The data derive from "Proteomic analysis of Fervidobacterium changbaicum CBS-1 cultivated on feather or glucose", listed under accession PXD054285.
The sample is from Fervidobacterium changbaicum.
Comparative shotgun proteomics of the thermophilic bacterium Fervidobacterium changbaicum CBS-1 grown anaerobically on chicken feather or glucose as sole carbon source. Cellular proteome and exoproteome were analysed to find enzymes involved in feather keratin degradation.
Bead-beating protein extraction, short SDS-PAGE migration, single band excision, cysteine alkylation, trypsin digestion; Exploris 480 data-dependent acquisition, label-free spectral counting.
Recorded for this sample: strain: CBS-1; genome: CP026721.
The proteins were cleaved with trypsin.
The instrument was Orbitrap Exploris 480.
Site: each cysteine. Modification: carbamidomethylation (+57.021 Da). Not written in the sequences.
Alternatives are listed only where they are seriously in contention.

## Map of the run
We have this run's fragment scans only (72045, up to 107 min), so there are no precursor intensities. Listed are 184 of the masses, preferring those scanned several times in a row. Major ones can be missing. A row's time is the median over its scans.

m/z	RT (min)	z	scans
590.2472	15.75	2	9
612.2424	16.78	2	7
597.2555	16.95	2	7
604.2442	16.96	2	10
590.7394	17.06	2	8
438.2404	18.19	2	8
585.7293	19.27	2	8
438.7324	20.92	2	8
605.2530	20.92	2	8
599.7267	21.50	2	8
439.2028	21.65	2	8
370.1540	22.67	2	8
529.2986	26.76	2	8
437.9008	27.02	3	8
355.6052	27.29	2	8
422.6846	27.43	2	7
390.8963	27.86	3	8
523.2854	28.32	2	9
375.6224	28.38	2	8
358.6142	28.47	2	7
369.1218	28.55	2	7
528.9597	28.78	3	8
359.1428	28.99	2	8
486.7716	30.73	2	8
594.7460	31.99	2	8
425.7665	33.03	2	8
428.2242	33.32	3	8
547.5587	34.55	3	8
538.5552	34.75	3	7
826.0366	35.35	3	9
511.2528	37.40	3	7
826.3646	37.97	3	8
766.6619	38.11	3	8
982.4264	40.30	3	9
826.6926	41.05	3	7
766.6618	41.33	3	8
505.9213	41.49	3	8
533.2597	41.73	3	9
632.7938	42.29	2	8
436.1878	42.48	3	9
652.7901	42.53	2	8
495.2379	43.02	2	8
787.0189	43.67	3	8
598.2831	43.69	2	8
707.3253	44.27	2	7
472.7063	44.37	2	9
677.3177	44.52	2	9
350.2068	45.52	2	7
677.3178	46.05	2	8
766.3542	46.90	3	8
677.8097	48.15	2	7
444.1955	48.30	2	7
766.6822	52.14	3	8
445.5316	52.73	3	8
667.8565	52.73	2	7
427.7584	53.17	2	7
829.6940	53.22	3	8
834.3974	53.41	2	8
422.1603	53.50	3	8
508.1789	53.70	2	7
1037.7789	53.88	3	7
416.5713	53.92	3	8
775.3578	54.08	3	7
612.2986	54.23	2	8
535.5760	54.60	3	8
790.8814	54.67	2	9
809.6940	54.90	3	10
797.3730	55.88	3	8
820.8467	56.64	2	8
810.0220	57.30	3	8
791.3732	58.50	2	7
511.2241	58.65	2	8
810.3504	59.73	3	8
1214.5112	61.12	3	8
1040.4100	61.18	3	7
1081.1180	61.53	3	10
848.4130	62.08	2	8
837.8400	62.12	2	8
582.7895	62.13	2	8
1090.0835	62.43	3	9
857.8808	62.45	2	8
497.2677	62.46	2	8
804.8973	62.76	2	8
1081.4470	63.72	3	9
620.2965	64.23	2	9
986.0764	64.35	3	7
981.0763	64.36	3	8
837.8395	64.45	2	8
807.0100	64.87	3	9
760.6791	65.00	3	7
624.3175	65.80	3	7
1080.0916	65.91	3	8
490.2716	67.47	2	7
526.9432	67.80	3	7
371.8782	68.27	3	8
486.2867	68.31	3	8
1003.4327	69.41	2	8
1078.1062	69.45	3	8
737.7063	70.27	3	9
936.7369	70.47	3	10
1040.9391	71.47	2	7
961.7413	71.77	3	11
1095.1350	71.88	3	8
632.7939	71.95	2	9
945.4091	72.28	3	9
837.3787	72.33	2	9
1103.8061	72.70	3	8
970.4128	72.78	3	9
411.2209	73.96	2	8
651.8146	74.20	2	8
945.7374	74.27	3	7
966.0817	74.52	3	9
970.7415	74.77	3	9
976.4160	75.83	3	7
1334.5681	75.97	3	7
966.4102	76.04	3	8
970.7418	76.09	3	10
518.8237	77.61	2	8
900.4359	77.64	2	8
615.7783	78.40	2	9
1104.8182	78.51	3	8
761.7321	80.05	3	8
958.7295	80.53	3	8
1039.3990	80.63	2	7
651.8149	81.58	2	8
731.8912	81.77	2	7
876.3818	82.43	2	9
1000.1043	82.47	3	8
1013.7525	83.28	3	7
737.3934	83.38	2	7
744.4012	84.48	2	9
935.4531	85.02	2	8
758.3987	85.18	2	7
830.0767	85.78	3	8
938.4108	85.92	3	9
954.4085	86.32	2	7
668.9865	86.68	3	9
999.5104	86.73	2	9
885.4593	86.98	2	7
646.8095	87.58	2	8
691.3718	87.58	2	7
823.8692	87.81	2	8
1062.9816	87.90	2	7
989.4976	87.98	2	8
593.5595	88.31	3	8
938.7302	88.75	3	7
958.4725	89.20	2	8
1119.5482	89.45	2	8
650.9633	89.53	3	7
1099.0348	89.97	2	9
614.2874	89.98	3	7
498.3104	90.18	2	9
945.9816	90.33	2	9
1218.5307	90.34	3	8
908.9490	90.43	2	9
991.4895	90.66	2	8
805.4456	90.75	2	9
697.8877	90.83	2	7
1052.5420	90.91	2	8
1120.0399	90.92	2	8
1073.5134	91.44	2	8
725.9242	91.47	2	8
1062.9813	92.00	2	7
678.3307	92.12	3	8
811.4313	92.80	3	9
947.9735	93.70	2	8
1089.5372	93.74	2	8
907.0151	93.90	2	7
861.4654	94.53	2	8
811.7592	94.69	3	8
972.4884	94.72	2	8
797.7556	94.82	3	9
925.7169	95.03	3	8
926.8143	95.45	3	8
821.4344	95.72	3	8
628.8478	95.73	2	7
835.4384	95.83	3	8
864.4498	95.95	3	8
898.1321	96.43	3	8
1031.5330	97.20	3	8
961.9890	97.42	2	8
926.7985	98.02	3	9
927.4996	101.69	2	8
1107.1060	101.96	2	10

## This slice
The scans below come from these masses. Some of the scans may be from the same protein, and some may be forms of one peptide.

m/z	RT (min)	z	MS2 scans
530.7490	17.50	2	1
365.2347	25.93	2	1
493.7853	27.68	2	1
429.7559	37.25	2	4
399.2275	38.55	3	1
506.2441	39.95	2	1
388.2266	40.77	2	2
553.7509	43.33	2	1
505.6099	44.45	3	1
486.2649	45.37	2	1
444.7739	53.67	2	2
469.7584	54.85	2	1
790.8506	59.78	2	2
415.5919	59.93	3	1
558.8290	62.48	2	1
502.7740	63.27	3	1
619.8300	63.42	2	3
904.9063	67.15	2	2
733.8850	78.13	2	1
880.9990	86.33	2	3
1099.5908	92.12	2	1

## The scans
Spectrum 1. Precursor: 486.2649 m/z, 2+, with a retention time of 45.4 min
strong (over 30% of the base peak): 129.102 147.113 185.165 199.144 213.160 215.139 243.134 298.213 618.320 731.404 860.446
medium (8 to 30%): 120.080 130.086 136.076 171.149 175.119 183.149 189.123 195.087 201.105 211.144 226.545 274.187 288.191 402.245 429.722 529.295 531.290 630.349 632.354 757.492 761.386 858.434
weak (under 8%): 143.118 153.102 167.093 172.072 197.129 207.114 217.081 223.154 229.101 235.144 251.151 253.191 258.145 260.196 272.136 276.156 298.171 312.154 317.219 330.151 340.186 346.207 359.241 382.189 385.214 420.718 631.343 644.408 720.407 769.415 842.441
Identified fragments: y1 (147.113) | y2 (260.196) | y3 (317.219) | y5 (529.295) | y6 (630.349) | y7 (761.386) | y8 (858.434) | y8²⁺ (429.722) | b2 (211.144) | y1-H2O (129.102) | y1-NH3 (130.086) | y8-H2O²⁺ (420.718) | a2 (183.149)
Proposed peptides: {"IPMTPDGIK": 0.90}

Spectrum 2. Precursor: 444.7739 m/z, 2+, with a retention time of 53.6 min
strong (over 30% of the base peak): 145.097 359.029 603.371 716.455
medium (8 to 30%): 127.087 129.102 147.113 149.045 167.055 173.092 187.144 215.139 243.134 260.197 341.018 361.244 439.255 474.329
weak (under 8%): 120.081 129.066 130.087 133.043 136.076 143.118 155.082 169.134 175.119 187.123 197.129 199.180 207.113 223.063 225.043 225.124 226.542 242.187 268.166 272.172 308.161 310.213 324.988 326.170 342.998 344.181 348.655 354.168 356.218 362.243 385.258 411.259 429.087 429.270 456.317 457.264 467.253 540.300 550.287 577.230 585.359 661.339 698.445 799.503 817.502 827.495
Identified fragments: y1 (147.113) | y2 (260.197) | y3 (361.244) | y4 (474.329) | y5 (603.371) | y6 (716.455) | y7 (817.502) | b2 (173.092) | y1-H2O (129.102) | y1-NH3 (130.087) | y2-H2O (242.187) | y4-H2O (456.317) | y5-H2O (585.359) | y6-H2O (698.445) | b2-H2O (155.082) | b3-H2O (268.166) | a2 (145.097) | int. TIE-H2O (326.170) | int. TIE (344.181) | int. IEL (356.218) | int. TIEL (457.264)
Proposed peptides: {"ATIELTIK": 0.99}

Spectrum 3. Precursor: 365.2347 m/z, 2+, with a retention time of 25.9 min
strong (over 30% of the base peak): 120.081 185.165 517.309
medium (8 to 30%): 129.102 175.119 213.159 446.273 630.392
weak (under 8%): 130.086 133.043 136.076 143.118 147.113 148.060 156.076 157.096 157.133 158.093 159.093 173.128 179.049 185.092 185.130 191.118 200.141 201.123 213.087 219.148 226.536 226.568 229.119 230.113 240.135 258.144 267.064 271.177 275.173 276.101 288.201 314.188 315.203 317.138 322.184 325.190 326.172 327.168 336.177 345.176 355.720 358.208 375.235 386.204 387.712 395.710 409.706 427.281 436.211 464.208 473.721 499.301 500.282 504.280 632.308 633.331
Identified fragments: y1 (175.119) | y2 (288.201) | y3 (375.235) | y4 (446.273) | y5 (517.309) | y6 (630.392) | b2 (213.159) | y1-NH3 (158.093) | y2-NH3 (271.177) | y3-NH3 (358.208) | y5-H2O (499.301) | y5-NH3 (500.282) | a2 (185.165) | int. IA-CO (157.133) | int. SI-CO (173.128) | int. IA (185.130) | int. SI (201.123) | int. AAS (230.113)
Proposed peptides: {"VIAASIR": 0.99}

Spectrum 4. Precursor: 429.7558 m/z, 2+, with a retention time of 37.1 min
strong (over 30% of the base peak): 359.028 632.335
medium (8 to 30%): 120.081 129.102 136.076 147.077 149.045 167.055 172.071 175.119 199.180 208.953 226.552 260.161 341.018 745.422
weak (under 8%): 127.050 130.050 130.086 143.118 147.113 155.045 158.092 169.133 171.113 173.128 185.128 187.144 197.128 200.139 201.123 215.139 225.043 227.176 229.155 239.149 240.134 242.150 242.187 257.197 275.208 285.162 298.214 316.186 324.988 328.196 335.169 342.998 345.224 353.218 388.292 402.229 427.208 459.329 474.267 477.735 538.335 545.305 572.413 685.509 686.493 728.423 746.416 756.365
Identified fragments: y1 (175.119) | y3 (345.224) | y4 (474.267) | y5 (545.305) | y6 (632.335) | y7 (745.422) | b2 (227.176) | y1-NH3 (158.092) | y3-NH3 (328.196) | a2 (199.180)
Proposed peptides: {"ILSAEGIR": 0.99}

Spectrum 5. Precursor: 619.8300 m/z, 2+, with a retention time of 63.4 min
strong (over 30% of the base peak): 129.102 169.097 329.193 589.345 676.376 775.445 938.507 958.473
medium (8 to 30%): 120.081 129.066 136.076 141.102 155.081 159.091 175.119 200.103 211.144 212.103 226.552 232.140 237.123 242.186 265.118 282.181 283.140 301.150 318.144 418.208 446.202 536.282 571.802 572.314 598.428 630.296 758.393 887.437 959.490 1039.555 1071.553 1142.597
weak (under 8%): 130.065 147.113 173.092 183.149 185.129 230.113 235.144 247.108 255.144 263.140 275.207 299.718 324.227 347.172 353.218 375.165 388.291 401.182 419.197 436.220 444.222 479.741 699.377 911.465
Identified fragments: y1 (175.119) | y2 (232.140) | y5 (589.345) | y6 (676.376) | y7 (775.445) | y8 (938.507) | y9 (1039.555) | b2 (129.066) | b3 (200.103) | b4 (301.150) | y5-NH3 (572.314) | b4-H2O (283.140) | b5-H2O (446.202) | int. AT-H2O (155.081) | int. AT (173.092) | int. GAT-H2O (212.103) | int. GAT (230.113) | int. YV-CO (235.144) | int. TY-CO (237.123) | int. TY-H2O (247.108) | int. YV (263.140) | int. TY (265.118) | immonium F (120.081) | immonium Y (136.076)
Proposed peptides: {"AGATYVSPFIGR": 0.99}

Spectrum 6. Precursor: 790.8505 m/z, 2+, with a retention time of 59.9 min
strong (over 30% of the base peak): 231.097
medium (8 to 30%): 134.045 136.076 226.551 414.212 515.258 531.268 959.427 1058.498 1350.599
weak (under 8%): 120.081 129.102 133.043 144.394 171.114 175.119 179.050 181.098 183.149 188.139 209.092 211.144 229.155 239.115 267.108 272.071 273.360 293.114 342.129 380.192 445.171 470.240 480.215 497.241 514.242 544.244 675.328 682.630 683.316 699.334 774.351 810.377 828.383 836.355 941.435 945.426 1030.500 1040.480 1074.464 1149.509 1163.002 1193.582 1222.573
Identified fragments: y1 (134.045) | y2 (231.097) | b3 (414.212) | b4 (515.258) | b6 (699.334) | b7 (828.383) | b8 (959.427) | b8²⁺ (480.215) | b9 (1058.498) | b11 (1350.599) | y3-H2O (342.129) | b4-H2O (497.241) | b7-H2O (810.377) | b9-H2O (1040.480) | a9 (1030.500) | int. HT (239.115) | int. YE (293.114) | int. PSEM (445.171) | int. PSEMV (544.244) | immonium Y (136.076)
Proposed peptides: {"YIHTPSEMVYEPD": 0.99}

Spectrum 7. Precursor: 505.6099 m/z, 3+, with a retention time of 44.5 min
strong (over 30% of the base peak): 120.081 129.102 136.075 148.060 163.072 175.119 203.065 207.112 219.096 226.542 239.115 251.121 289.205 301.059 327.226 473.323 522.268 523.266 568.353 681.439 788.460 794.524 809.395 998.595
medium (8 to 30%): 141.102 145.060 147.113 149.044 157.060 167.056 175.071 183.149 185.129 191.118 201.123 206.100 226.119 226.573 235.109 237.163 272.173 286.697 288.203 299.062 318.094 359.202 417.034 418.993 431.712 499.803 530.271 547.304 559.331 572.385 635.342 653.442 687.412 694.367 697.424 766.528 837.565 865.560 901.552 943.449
Identified fragments: y1 (175.119) | y4 (473.323) | y4²⁺ (237.163) | y5 (572.385) | y5²⁺ (286.697) | y6 (687.412) | y7 (788.460) | y8 (901.552) | y9 (998.595) | y9²⁺ (499.803) | y10-H2O²⁺ (559.331) | a2 (251.121) | immonium F (120.081)
Proposed peptides: {"MFTHPLTDVGIKR": 0.99}

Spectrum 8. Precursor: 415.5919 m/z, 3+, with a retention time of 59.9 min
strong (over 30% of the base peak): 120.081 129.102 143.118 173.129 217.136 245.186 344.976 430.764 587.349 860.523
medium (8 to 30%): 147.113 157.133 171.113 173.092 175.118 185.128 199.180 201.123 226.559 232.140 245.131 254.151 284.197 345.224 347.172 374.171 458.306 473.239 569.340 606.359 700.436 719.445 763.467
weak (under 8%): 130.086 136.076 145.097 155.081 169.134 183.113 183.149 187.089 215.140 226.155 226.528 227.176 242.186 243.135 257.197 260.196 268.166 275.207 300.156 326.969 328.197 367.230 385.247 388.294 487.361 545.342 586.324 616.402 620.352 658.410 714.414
Identified fragments: y1 (147.113) | y2 (275.207) | y3 (388.294) | y4 (487.361) | y5 (616.402) | y6 (763.467) | y7 (860.523) | y7²⁺ (430.764) | b2 (185.128) | b4 (385.247) | y1-H2O (129.102) | y1-NH3 (130.086) | y2-H2O (257.197) | b3-H2O (268.166) | b4-H2O (367.230) | a2 (157.133) | int. PFE (374.171) | int. VPFE (473.239) | int. PFEVL (586.324) | int. PFEVLK (714.414) | immonium F (120.081)
Proposed peptides: {"IATVPFEVLKK": 0.99}

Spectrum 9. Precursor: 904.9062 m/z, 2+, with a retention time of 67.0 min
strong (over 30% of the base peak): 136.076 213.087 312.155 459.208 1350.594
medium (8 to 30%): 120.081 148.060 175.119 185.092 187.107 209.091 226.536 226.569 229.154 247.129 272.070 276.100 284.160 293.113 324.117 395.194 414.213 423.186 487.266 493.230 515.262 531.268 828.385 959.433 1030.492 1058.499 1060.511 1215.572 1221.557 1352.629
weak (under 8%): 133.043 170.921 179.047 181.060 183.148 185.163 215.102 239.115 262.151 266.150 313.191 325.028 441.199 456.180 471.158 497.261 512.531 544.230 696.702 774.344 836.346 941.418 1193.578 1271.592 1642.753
Relative to scan 6, this peptide measures about 228.11 Da heavier. The peaks in common include scan 6's b3, b4, b7, b8, b9 and b11. Shifted by that mass: that scan's y2 to 459.208 (y4 here).
Identified fragments: y1 (148.060) | y2 (247.129) | y4 (459.208) | b3 (414.213) | b4 (515.262) | b7 (828.385) | b8 (959.433) | b9 (1058.499) | b10 (1221.557) | b11 (1350.594) | y4-H2O (441.199) | b8-H2O (941.418) | a4 (487.266) | int. PDV (312.155) | immonium Y (136.076)
Proposed peptides: {"YIHTPSEMVYEPDVE": 0.99}

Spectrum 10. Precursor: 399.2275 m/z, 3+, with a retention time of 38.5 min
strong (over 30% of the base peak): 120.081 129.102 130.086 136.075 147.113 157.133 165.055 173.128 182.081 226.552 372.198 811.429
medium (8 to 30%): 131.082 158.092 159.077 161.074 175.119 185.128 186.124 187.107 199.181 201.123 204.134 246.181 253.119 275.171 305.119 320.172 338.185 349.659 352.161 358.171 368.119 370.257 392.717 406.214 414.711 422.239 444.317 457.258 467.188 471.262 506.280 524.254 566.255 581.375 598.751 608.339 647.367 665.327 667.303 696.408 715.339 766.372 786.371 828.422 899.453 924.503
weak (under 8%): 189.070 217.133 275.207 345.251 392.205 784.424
Identified fragments: y1 (147.113) | y2 (246.181) | y3 (345.251) | y3²⁺ (173.128) | y4 (444.317) | y5 (581.375) | y6 (696.408) | y7 (811.429) | y7²⁺ (406.214) | y9²⁺ (506.280) | b2 (185.128) | y1-H2O (129.102) | y1-NH3 (130.086) | a2 (157.133) | int. DHV (352.161) | int. DDH (368.119) | int. DDHV (467.188)
Proposed peptides: {"LASIDDHVVVK": 0.99}

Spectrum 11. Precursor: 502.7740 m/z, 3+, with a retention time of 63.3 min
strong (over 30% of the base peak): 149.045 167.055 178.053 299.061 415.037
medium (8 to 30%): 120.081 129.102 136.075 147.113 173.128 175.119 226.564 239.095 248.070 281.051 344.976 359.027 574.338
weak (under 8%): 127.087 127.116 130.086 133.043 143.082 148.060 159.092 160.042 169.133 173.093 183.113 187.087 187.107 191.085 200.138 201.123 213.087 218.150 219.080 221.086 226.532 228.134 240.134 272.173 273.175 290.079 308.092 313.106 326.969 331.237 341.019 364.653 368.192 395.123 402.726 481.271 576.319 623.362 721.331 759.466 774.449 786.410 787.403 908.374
Identified fragments: nothing assigned
Proposed peptides: unidentified

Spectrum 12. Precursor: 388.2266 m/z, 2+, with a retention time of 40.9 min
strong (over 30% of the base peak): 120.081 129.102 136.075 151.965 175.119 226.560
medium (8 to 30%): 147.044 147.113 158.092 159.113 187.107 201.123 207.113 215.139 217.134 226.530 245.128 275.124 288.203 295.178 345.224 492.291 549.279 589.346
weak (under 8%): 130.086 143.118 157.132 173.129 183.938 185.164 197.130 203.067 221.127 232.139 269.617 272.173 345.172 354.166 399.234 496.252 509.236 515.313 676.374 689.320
Compared with scan 5, this peptide measures about 463.21 Da lighter. Shared peaks include scan 5's y1, y2, y5 and y6.
Identified fragments: y1 (175.119) | y2 (232.139) | y3 (345.224) | y4 (492.291) | y5 (589.346) | y5²⁺ (295.178) | y6 (676.374) | b2 (187.107) | y1-NH3 (158.092) | a2 (159.113) | int. PF-CO (217.134) | int. PF (245.128) | immonium F (120.081)
Proposed peptides: {"VSPFIGR": 0.99}

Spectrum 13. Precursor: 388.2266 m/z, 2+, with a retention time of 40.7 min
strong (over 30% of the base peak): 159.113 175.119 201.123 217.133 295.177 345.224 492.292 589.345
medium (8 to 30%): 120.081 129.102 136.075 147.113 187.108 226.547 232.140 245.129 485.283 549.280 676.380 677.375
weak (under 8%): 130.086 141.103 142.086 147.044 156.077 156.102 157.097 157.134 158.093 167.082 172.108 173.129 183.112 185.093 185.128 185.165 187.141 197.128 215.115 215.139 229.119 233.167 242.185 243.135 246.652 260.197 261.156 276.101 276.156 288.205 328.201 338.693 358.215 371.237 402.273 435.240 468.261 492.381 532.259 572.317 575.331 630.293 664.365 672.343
Same precursor as scan 12 and at about the same time. Shared peaks include that scan's b2, y1, y2, y3, y4, y5, y5²⁺ and y6.
Identified fragments: y1 (175.119) | y2 (232.140) | y3 (345.224) | y4 (492.292) | y4²⁺ (246.652) | y5 (589.345) | y5²⁺ (295.177) | y6 (676.380) | y6²⁺ (338.693) | b2 (187.108) | y1-NH3 (158.093) | y2-NH3 (215.115) | y3-NH3 (328.201) | y5-NH3 (572.317) | a2 (159.113) | int. SP-CO (157.097) | int. SP-H2O (167.082) | int. SP (185.093) | int. PF-CO (217.133) | int. PF (245.129) | int. PFI (358.215) | immonium F (120.081)
Proposed peptides: {"VSPFIGR": 0.99}

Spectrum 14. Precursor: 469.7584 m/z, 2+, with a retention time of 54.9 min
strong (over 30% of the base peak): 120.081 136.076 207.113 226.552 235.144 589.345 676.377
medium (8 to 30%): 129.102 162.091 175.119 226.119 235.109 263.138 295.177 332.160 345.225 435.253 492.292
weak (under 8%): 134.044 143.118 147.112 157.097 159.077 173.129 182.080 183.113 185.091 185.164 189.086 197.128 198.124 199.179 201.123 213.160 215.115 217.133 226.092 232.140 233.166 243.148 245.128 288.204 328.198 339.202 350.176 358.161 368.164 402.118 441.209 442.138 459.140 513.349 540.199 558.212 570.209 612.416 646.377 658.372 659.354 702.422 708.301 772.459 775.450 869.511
Compared with scan 12, the neutral mass is about 163.06 Da heavier. Shared peaks include that scan's y1, y2, y3, y4, y5, y5²⁺ and y6.
Identified fragments: y1 (175.119) | y2 (232.140) | y3 (345.225) | y4 (492.292) | y5 (589.345) | y5²⁺ (295.177) | y6 (676.377) | y7 (775.450) | b2 (263.138) | y2-NH3 (215.115) | y3-NH3 (328.198) | y6-H2O (658.372) | y6-NH3 (659.354) | b2-H2O (245.128) | b3-H2O (332.160) | a2 (235.144) | int. SP-CO (157.097) | int. SP (185.091) | immonium F (120.081) | immonium Y (136.076)
Proposed peptides: {"YVSPFIGR": 0.99}

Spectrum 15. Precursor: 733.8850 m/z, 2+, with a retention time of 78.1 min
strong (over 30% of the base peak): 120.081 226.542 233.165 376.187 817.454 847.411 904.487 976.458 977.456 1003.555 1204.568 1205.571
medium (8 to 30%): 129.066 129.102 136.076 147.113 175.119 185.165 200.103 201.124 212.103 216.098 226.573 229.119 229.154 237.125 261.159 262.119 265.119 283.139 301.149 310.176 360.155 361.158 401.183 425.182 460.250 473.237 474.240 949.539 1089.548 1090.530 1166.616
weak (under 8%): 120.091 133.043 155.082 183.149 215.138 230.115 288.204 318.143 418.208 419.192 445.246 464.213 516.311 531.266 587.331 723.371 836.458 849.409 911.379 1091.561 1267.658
Compared with scan 5, the neutral mass is about 228.11 Da heavier. Recurring here: scan 5's b2, b3 and b4. Shifted by that mass: that scan's y2 to 460.250 (y4 here), y5 to 817.454 (y7 here), y6 to 904.487 (y8 here), y7 to 1003.555 (y9 here), y8 to 1166.616 (y10 here).
Identified fragments: y4 (460.250) | y7 (817.454) | y8 (904.487) | y9 (1003.555) | y10 (1166.616) | y11 (1267.658) | b2 (129.066) | b3 (200.103) | b4 (301.149) | b5 (464.213) | y2-H2O (229.119) | b4-H2O (283.139) | int. GAT-H2O (212.103) | int. GAT (230.115) | int. SPFI (445.246) | immonium F (120.081) | immonium Y (136.076)
Proposed peptides: {"AGATYVSPFIGRID": 0.99}

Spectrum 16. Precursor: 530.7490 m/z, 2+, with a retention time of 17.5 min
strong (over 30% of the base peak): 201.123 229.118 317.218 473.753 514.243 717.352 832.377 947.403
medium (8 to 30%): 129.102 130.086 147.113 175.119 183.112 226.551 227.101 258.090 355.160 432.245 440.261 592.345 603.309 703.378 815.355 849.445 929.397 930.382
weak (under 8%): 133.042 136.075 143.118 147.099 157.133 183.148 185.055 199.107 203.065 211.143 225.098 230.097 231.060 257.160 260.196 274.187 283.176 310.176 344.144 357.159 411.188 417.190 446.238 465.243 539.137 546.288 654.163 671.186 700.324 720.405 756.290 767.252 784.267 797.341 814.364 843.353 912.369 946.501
Identified fragments: y1 (147.113) | y2 (260.196) | y3 (317.218) | y4 (432.245) | y5 (546.288) | y6 (603.309) | y7 (717.352) | y8 (832.377) | y9 (947.403) | b2 (229.118) | b3 (344.144) | y1-H2O (129.102) | y1-NH3 (130.086) | y7-NH3 (700.324) | y8-H2O (814.364) | y8-NH3 (815.355) | y9-H2O (929.397) | y9-NH3 (930.382) | b8-NH3 (784.267) | a2 (201.123) | int. DD-CO (203.065) | int. DD (231.060)
Proposed peptides: {"IDDNGNDGIK": 0.99}

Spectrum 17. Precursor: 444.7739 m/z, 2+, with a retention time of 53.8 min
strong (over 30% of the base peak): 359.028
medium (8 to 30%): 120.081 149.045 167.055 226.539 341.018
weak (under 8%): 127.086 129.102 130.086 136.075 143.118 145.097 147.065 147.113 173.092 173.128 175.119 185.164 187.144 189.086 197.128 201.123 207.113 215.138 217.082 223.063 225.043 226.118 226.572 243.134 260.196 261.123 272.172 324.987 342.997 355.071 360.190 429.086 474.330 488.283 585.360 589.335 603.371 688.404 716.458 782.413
Same precursor as scan 2 and at about the same time. The peaks in common include scan 2's b2, y1, y2, y4, y5 and y6.
Identified fragments: y1 (147.113) | y2 (260.196) | y4 (474.330) | y5 (603.371) | y6 (716.458) | b2 (173.092) | y1-H2O (129.102) | y1-NH3 (130.086) | y5-H2O (585.360) | a2 (145.097)
Proposed peptides: {"ATIELTIK": 0.85}

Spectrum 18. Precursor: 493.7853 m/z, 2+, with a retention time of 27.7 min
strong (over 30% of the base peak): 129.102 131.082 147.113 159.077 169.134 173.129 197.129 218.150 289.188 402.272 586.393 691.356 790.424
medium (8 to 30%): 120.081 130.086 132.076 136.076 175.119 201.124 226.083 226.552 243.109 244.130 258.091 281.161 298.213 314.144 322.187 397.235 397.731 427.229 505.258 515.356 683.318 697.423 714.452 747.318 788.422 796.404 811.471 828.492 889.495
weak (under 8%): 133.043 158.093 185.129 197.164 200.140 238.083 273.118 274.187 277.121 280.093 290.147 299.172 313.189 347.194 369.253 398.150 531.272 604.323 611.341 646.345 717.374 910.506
Identified fragments: y1 (147.113) | y2 (218.150) | y3 (289.188) | y4 (402.272) | y5 (515.356) | y6 (586.393) | y7 (714.452) | y8 (828.492) | b2 (159.077) | b3 (273.118) | y1-H2O (129.102) | y1-NH3 (130.086) | y2-H2O (200.140) | y2-NH3 (201.124) | y7-NH3 (697.423) | y8-NH3 (811.471) | a2 (131.082) | int. ALL (298.213) | int. QAL (313.189) | int. ANQ (314.144) | int. ALLA (369.253) | int. NQAL (427.229)
Proposed peptides: {"SANQALLAAK": 0.99}

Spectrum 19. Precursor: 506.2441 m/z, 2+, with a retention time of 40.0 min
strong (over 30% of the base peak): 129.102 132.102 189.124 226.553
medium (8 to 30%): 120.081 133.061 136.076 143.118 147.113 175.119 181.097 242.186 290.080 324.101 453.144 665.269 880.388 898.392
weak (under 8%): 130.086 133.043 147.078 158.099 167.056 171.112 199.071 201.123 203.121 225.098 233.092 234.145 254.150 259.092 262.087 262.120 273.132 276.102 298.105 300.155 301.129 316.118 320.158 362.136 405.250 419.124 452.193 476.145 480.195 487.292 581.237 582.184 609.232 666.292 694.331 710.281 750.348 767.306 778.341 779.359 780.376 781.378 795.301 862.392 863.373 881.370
Identified fragments: y1 (132.102) | y2 (189.124) | y7 (898.392) | b2 (242.186) | b3 (405.250) | b7 (880.388) | y2-H2O (171.112) | y3-H2O (300.155) | y7-NH3 (881.370) | int. CEE (419.124) | int. YCE (453.144) | int. CEEG (476.145) | int. KYCE (581.237) | int. YCEE (582.184) | immonium C(cam) (133.043) | immonium Y (136.076)
Proposed peptides: {"IKYCEEGL": 0.99}

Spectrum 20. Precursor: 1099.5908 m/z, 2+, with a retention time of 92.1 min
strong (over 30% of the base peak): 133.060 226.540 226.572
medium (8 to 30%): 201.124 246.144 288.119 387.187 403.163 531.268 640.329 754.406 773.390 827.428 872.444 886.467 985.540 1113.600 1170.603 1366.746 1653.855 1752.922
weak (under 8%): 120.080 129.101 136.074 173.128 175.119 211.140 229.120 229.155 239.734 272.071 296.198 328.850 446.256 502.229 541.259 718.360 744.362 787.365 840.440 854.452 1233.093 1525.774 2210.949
Identified fragments: y1 (133.060) | y2 (246.144) | y4 (446.256) | b6 (773.390) | b7 (886.467) | b8 (985.540) | b9 (1113.600) | b10 (1170.603) | b12 (1366.746) | b15 (1653.855) | b15²⁺ (827.428) | b16 (1752.922) | y2-NH3 (229.120) | b14-NH3²⁺ (754.406) | int. SAE (288.119) | int. VSAE (387.187) | int. EIC (403.163)
Proposed peptides: {"IKEICELVQGPVSAEVISLN": 0.99}

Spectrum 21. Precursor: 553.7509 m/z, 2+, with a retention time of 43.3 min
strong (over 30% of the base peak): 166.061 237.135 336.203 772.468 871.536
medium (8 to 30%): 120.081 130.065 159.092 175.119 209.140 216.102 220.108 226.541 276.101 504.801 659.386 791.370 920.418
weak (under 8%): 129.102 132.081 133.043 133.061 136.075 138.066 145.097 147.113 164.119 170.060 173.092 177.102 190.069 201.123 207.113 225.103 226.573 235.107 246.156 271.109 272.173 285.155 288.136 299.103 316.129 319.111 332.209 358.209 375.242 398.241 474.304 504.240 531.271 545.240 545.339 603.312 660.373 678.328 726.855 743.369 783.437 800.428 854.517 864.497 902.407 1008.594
Identified fragments: y1 (175.119) | y2 (246.156) | y4 (504.240) | y5 (603.312) | y7 (791.370) | y8 (920.418) | b2 (316.129) | y8-H2O (902.407) | a2 (288.136) | precursor-NH3²⁺ (545.240) | immonium W (159.092)
Proposed peptides: {"WEGMVEEAR": 0.90}

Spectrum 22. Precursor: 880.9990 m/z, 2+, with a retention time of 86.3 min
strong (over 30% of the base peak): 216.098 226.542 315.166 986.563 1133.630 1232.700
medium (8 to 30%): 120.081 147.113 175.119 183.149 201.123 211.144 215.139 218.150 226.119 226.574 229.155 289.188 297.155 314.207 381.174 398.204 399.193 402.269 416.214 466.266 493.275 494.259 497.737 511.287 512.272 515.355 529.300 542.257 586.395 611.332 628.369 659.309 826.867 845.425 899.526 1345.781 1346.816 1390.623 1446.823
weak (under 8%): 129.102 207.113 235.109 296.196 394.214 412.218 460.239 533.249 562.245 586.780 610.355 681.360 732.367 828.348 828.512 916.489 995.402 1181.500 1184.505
Against scan 18, the neutral mass is about 774.43 Da heavier. Shared peaks include scan 18's y1, y2, y3, y4, y5 and y6.
Identified fragments: y1 (147.113) | y2 (218.150) | y3 (289.188) | y4 (402.269) | y5 (515.355) | y6 (586.395) | y9 (899.526) | y10 (986.563) | y11 (1133.630) | y12 (1232.700) | y13 (1345.781) | y14 (1446.823) | b2 (216.098) | b3 (315.166) | b4 (416.214) | b5 (529.300) | b6 (628.369) | y1-H2O (129.102) | y2-NH3 (201.123) | b3-H2O (297.155) | b4-H2O (398.204) | b5-H2O (511.287) | b5-NH3 (512.272) | b6-H2O (610.355) | int. FS-CO (207.113) | int. TL (215.139) | int. FS (235.109) | int. VTL-H2O (296.196) | int. VTL (314.207) | immonium F (120.081)
Proposed peptides: {"TNVTLVFSANQALLAAK": 0.99}

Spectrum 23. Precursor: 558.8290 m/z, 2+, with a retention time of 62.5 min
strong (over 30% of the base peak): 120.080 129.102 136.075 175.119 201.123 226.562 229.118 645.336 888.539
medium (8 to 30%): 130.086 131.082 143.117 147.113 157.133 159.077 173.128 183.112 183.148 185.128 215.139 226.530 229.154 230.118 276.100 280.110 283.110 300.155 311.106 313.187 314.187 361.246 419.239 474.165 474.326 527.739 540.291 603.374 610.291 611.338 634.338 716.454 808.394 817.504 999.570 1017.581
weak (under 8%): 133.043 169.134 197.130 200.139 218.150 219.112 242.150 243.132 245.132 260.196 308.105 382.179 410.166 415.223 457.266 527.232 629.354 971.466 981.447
Relative to scan 2, the neutral mass is about 228.11 Da heavier. The peaks in common include that scan's y1, y2, y3, y4, y5, y6 and y7.
Identified fragments: y1 (147.113) | y2 (260.196) | y3 (361.246) | y4 (474.326) | y5 (603.374) | y6 (716.454) | y7 (817.504) | y8 (888.539) | y9 (1017.581) | b2 (229.118) | b3 (300.155) | y1-H2O (129.102) | y1-NH3 (130.086) | y9-H2O (999.570) | a2 (201.123) | int. TIEL (457.266)
Proposed peptides: {"VEATIELTIK": 0.99}

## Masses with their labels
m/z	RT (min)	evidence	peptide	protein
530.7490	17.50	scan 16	IDDNGNDGIK	fsa
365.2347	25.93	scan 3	VIAASIR	fsa
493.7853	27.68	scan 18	SANQALLAAK	fsa
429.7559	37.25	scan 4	ILSAEGIR	fsa
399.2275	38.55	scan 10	LASIDDHVVVK	fsa
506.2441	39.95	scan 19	IKYCEEGL	M42 family peptidase (A0AAE5XCM4)
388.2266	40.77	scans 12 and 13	VSPFIGR	fsa
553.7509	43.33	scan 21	WEGMVEEAR	fsa
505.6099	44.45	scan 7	MFTHPLTDVGIKR	fsa
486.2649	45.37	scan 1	IPMTPDGIK	fsa
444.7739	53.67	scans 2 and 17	ATIELTIK	M42 family peptidase (A0AAE5XCM4)
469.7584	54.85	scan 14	YVSPFIGR	fsa
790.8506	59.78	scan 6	YIHTPSEMVYEPD	M42 family peptidase (A0AAE5XCM4)
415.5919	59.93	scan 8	IATVPFEVLKK	fsa
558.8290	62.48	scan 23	VEATIELTIK	M42 family peptidase (A0AAE5XCM4)
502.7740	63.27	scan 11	not assigned	-
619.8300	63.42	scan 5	AGATYVSPFIGR	fsa
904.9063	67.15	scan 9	YIHTPSEMVYEPDVE	M42 family peptidase (A0AAE5XCM4)
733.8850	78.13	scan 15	AGATYVSPFIGRID	fsa
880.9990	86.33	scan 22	TNVTLVFSANQALLAAK	fsa
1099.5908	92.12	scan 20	IKEICELVQGPVSAEVISLN	fsa

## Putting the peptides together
- Scans 1, 3, 4, 5, 7, 8, 10, 12, 13, 14, 15, 16, 18, 20, 21 and 22: 15 peptides of Probable transaldolase (fsa, A0ABX5QTA1). These scans cover residues 43-71, 73-92, 96-142, 160-166 and 181-204 of its 217 residues.
- Scans 2, 6, 9, 17, 19 and 23: 5 peptides of M42 family peptidase (CBS1_07220, A0AAE5XCM4). These scans cover residues 306-334 of its 334 residues.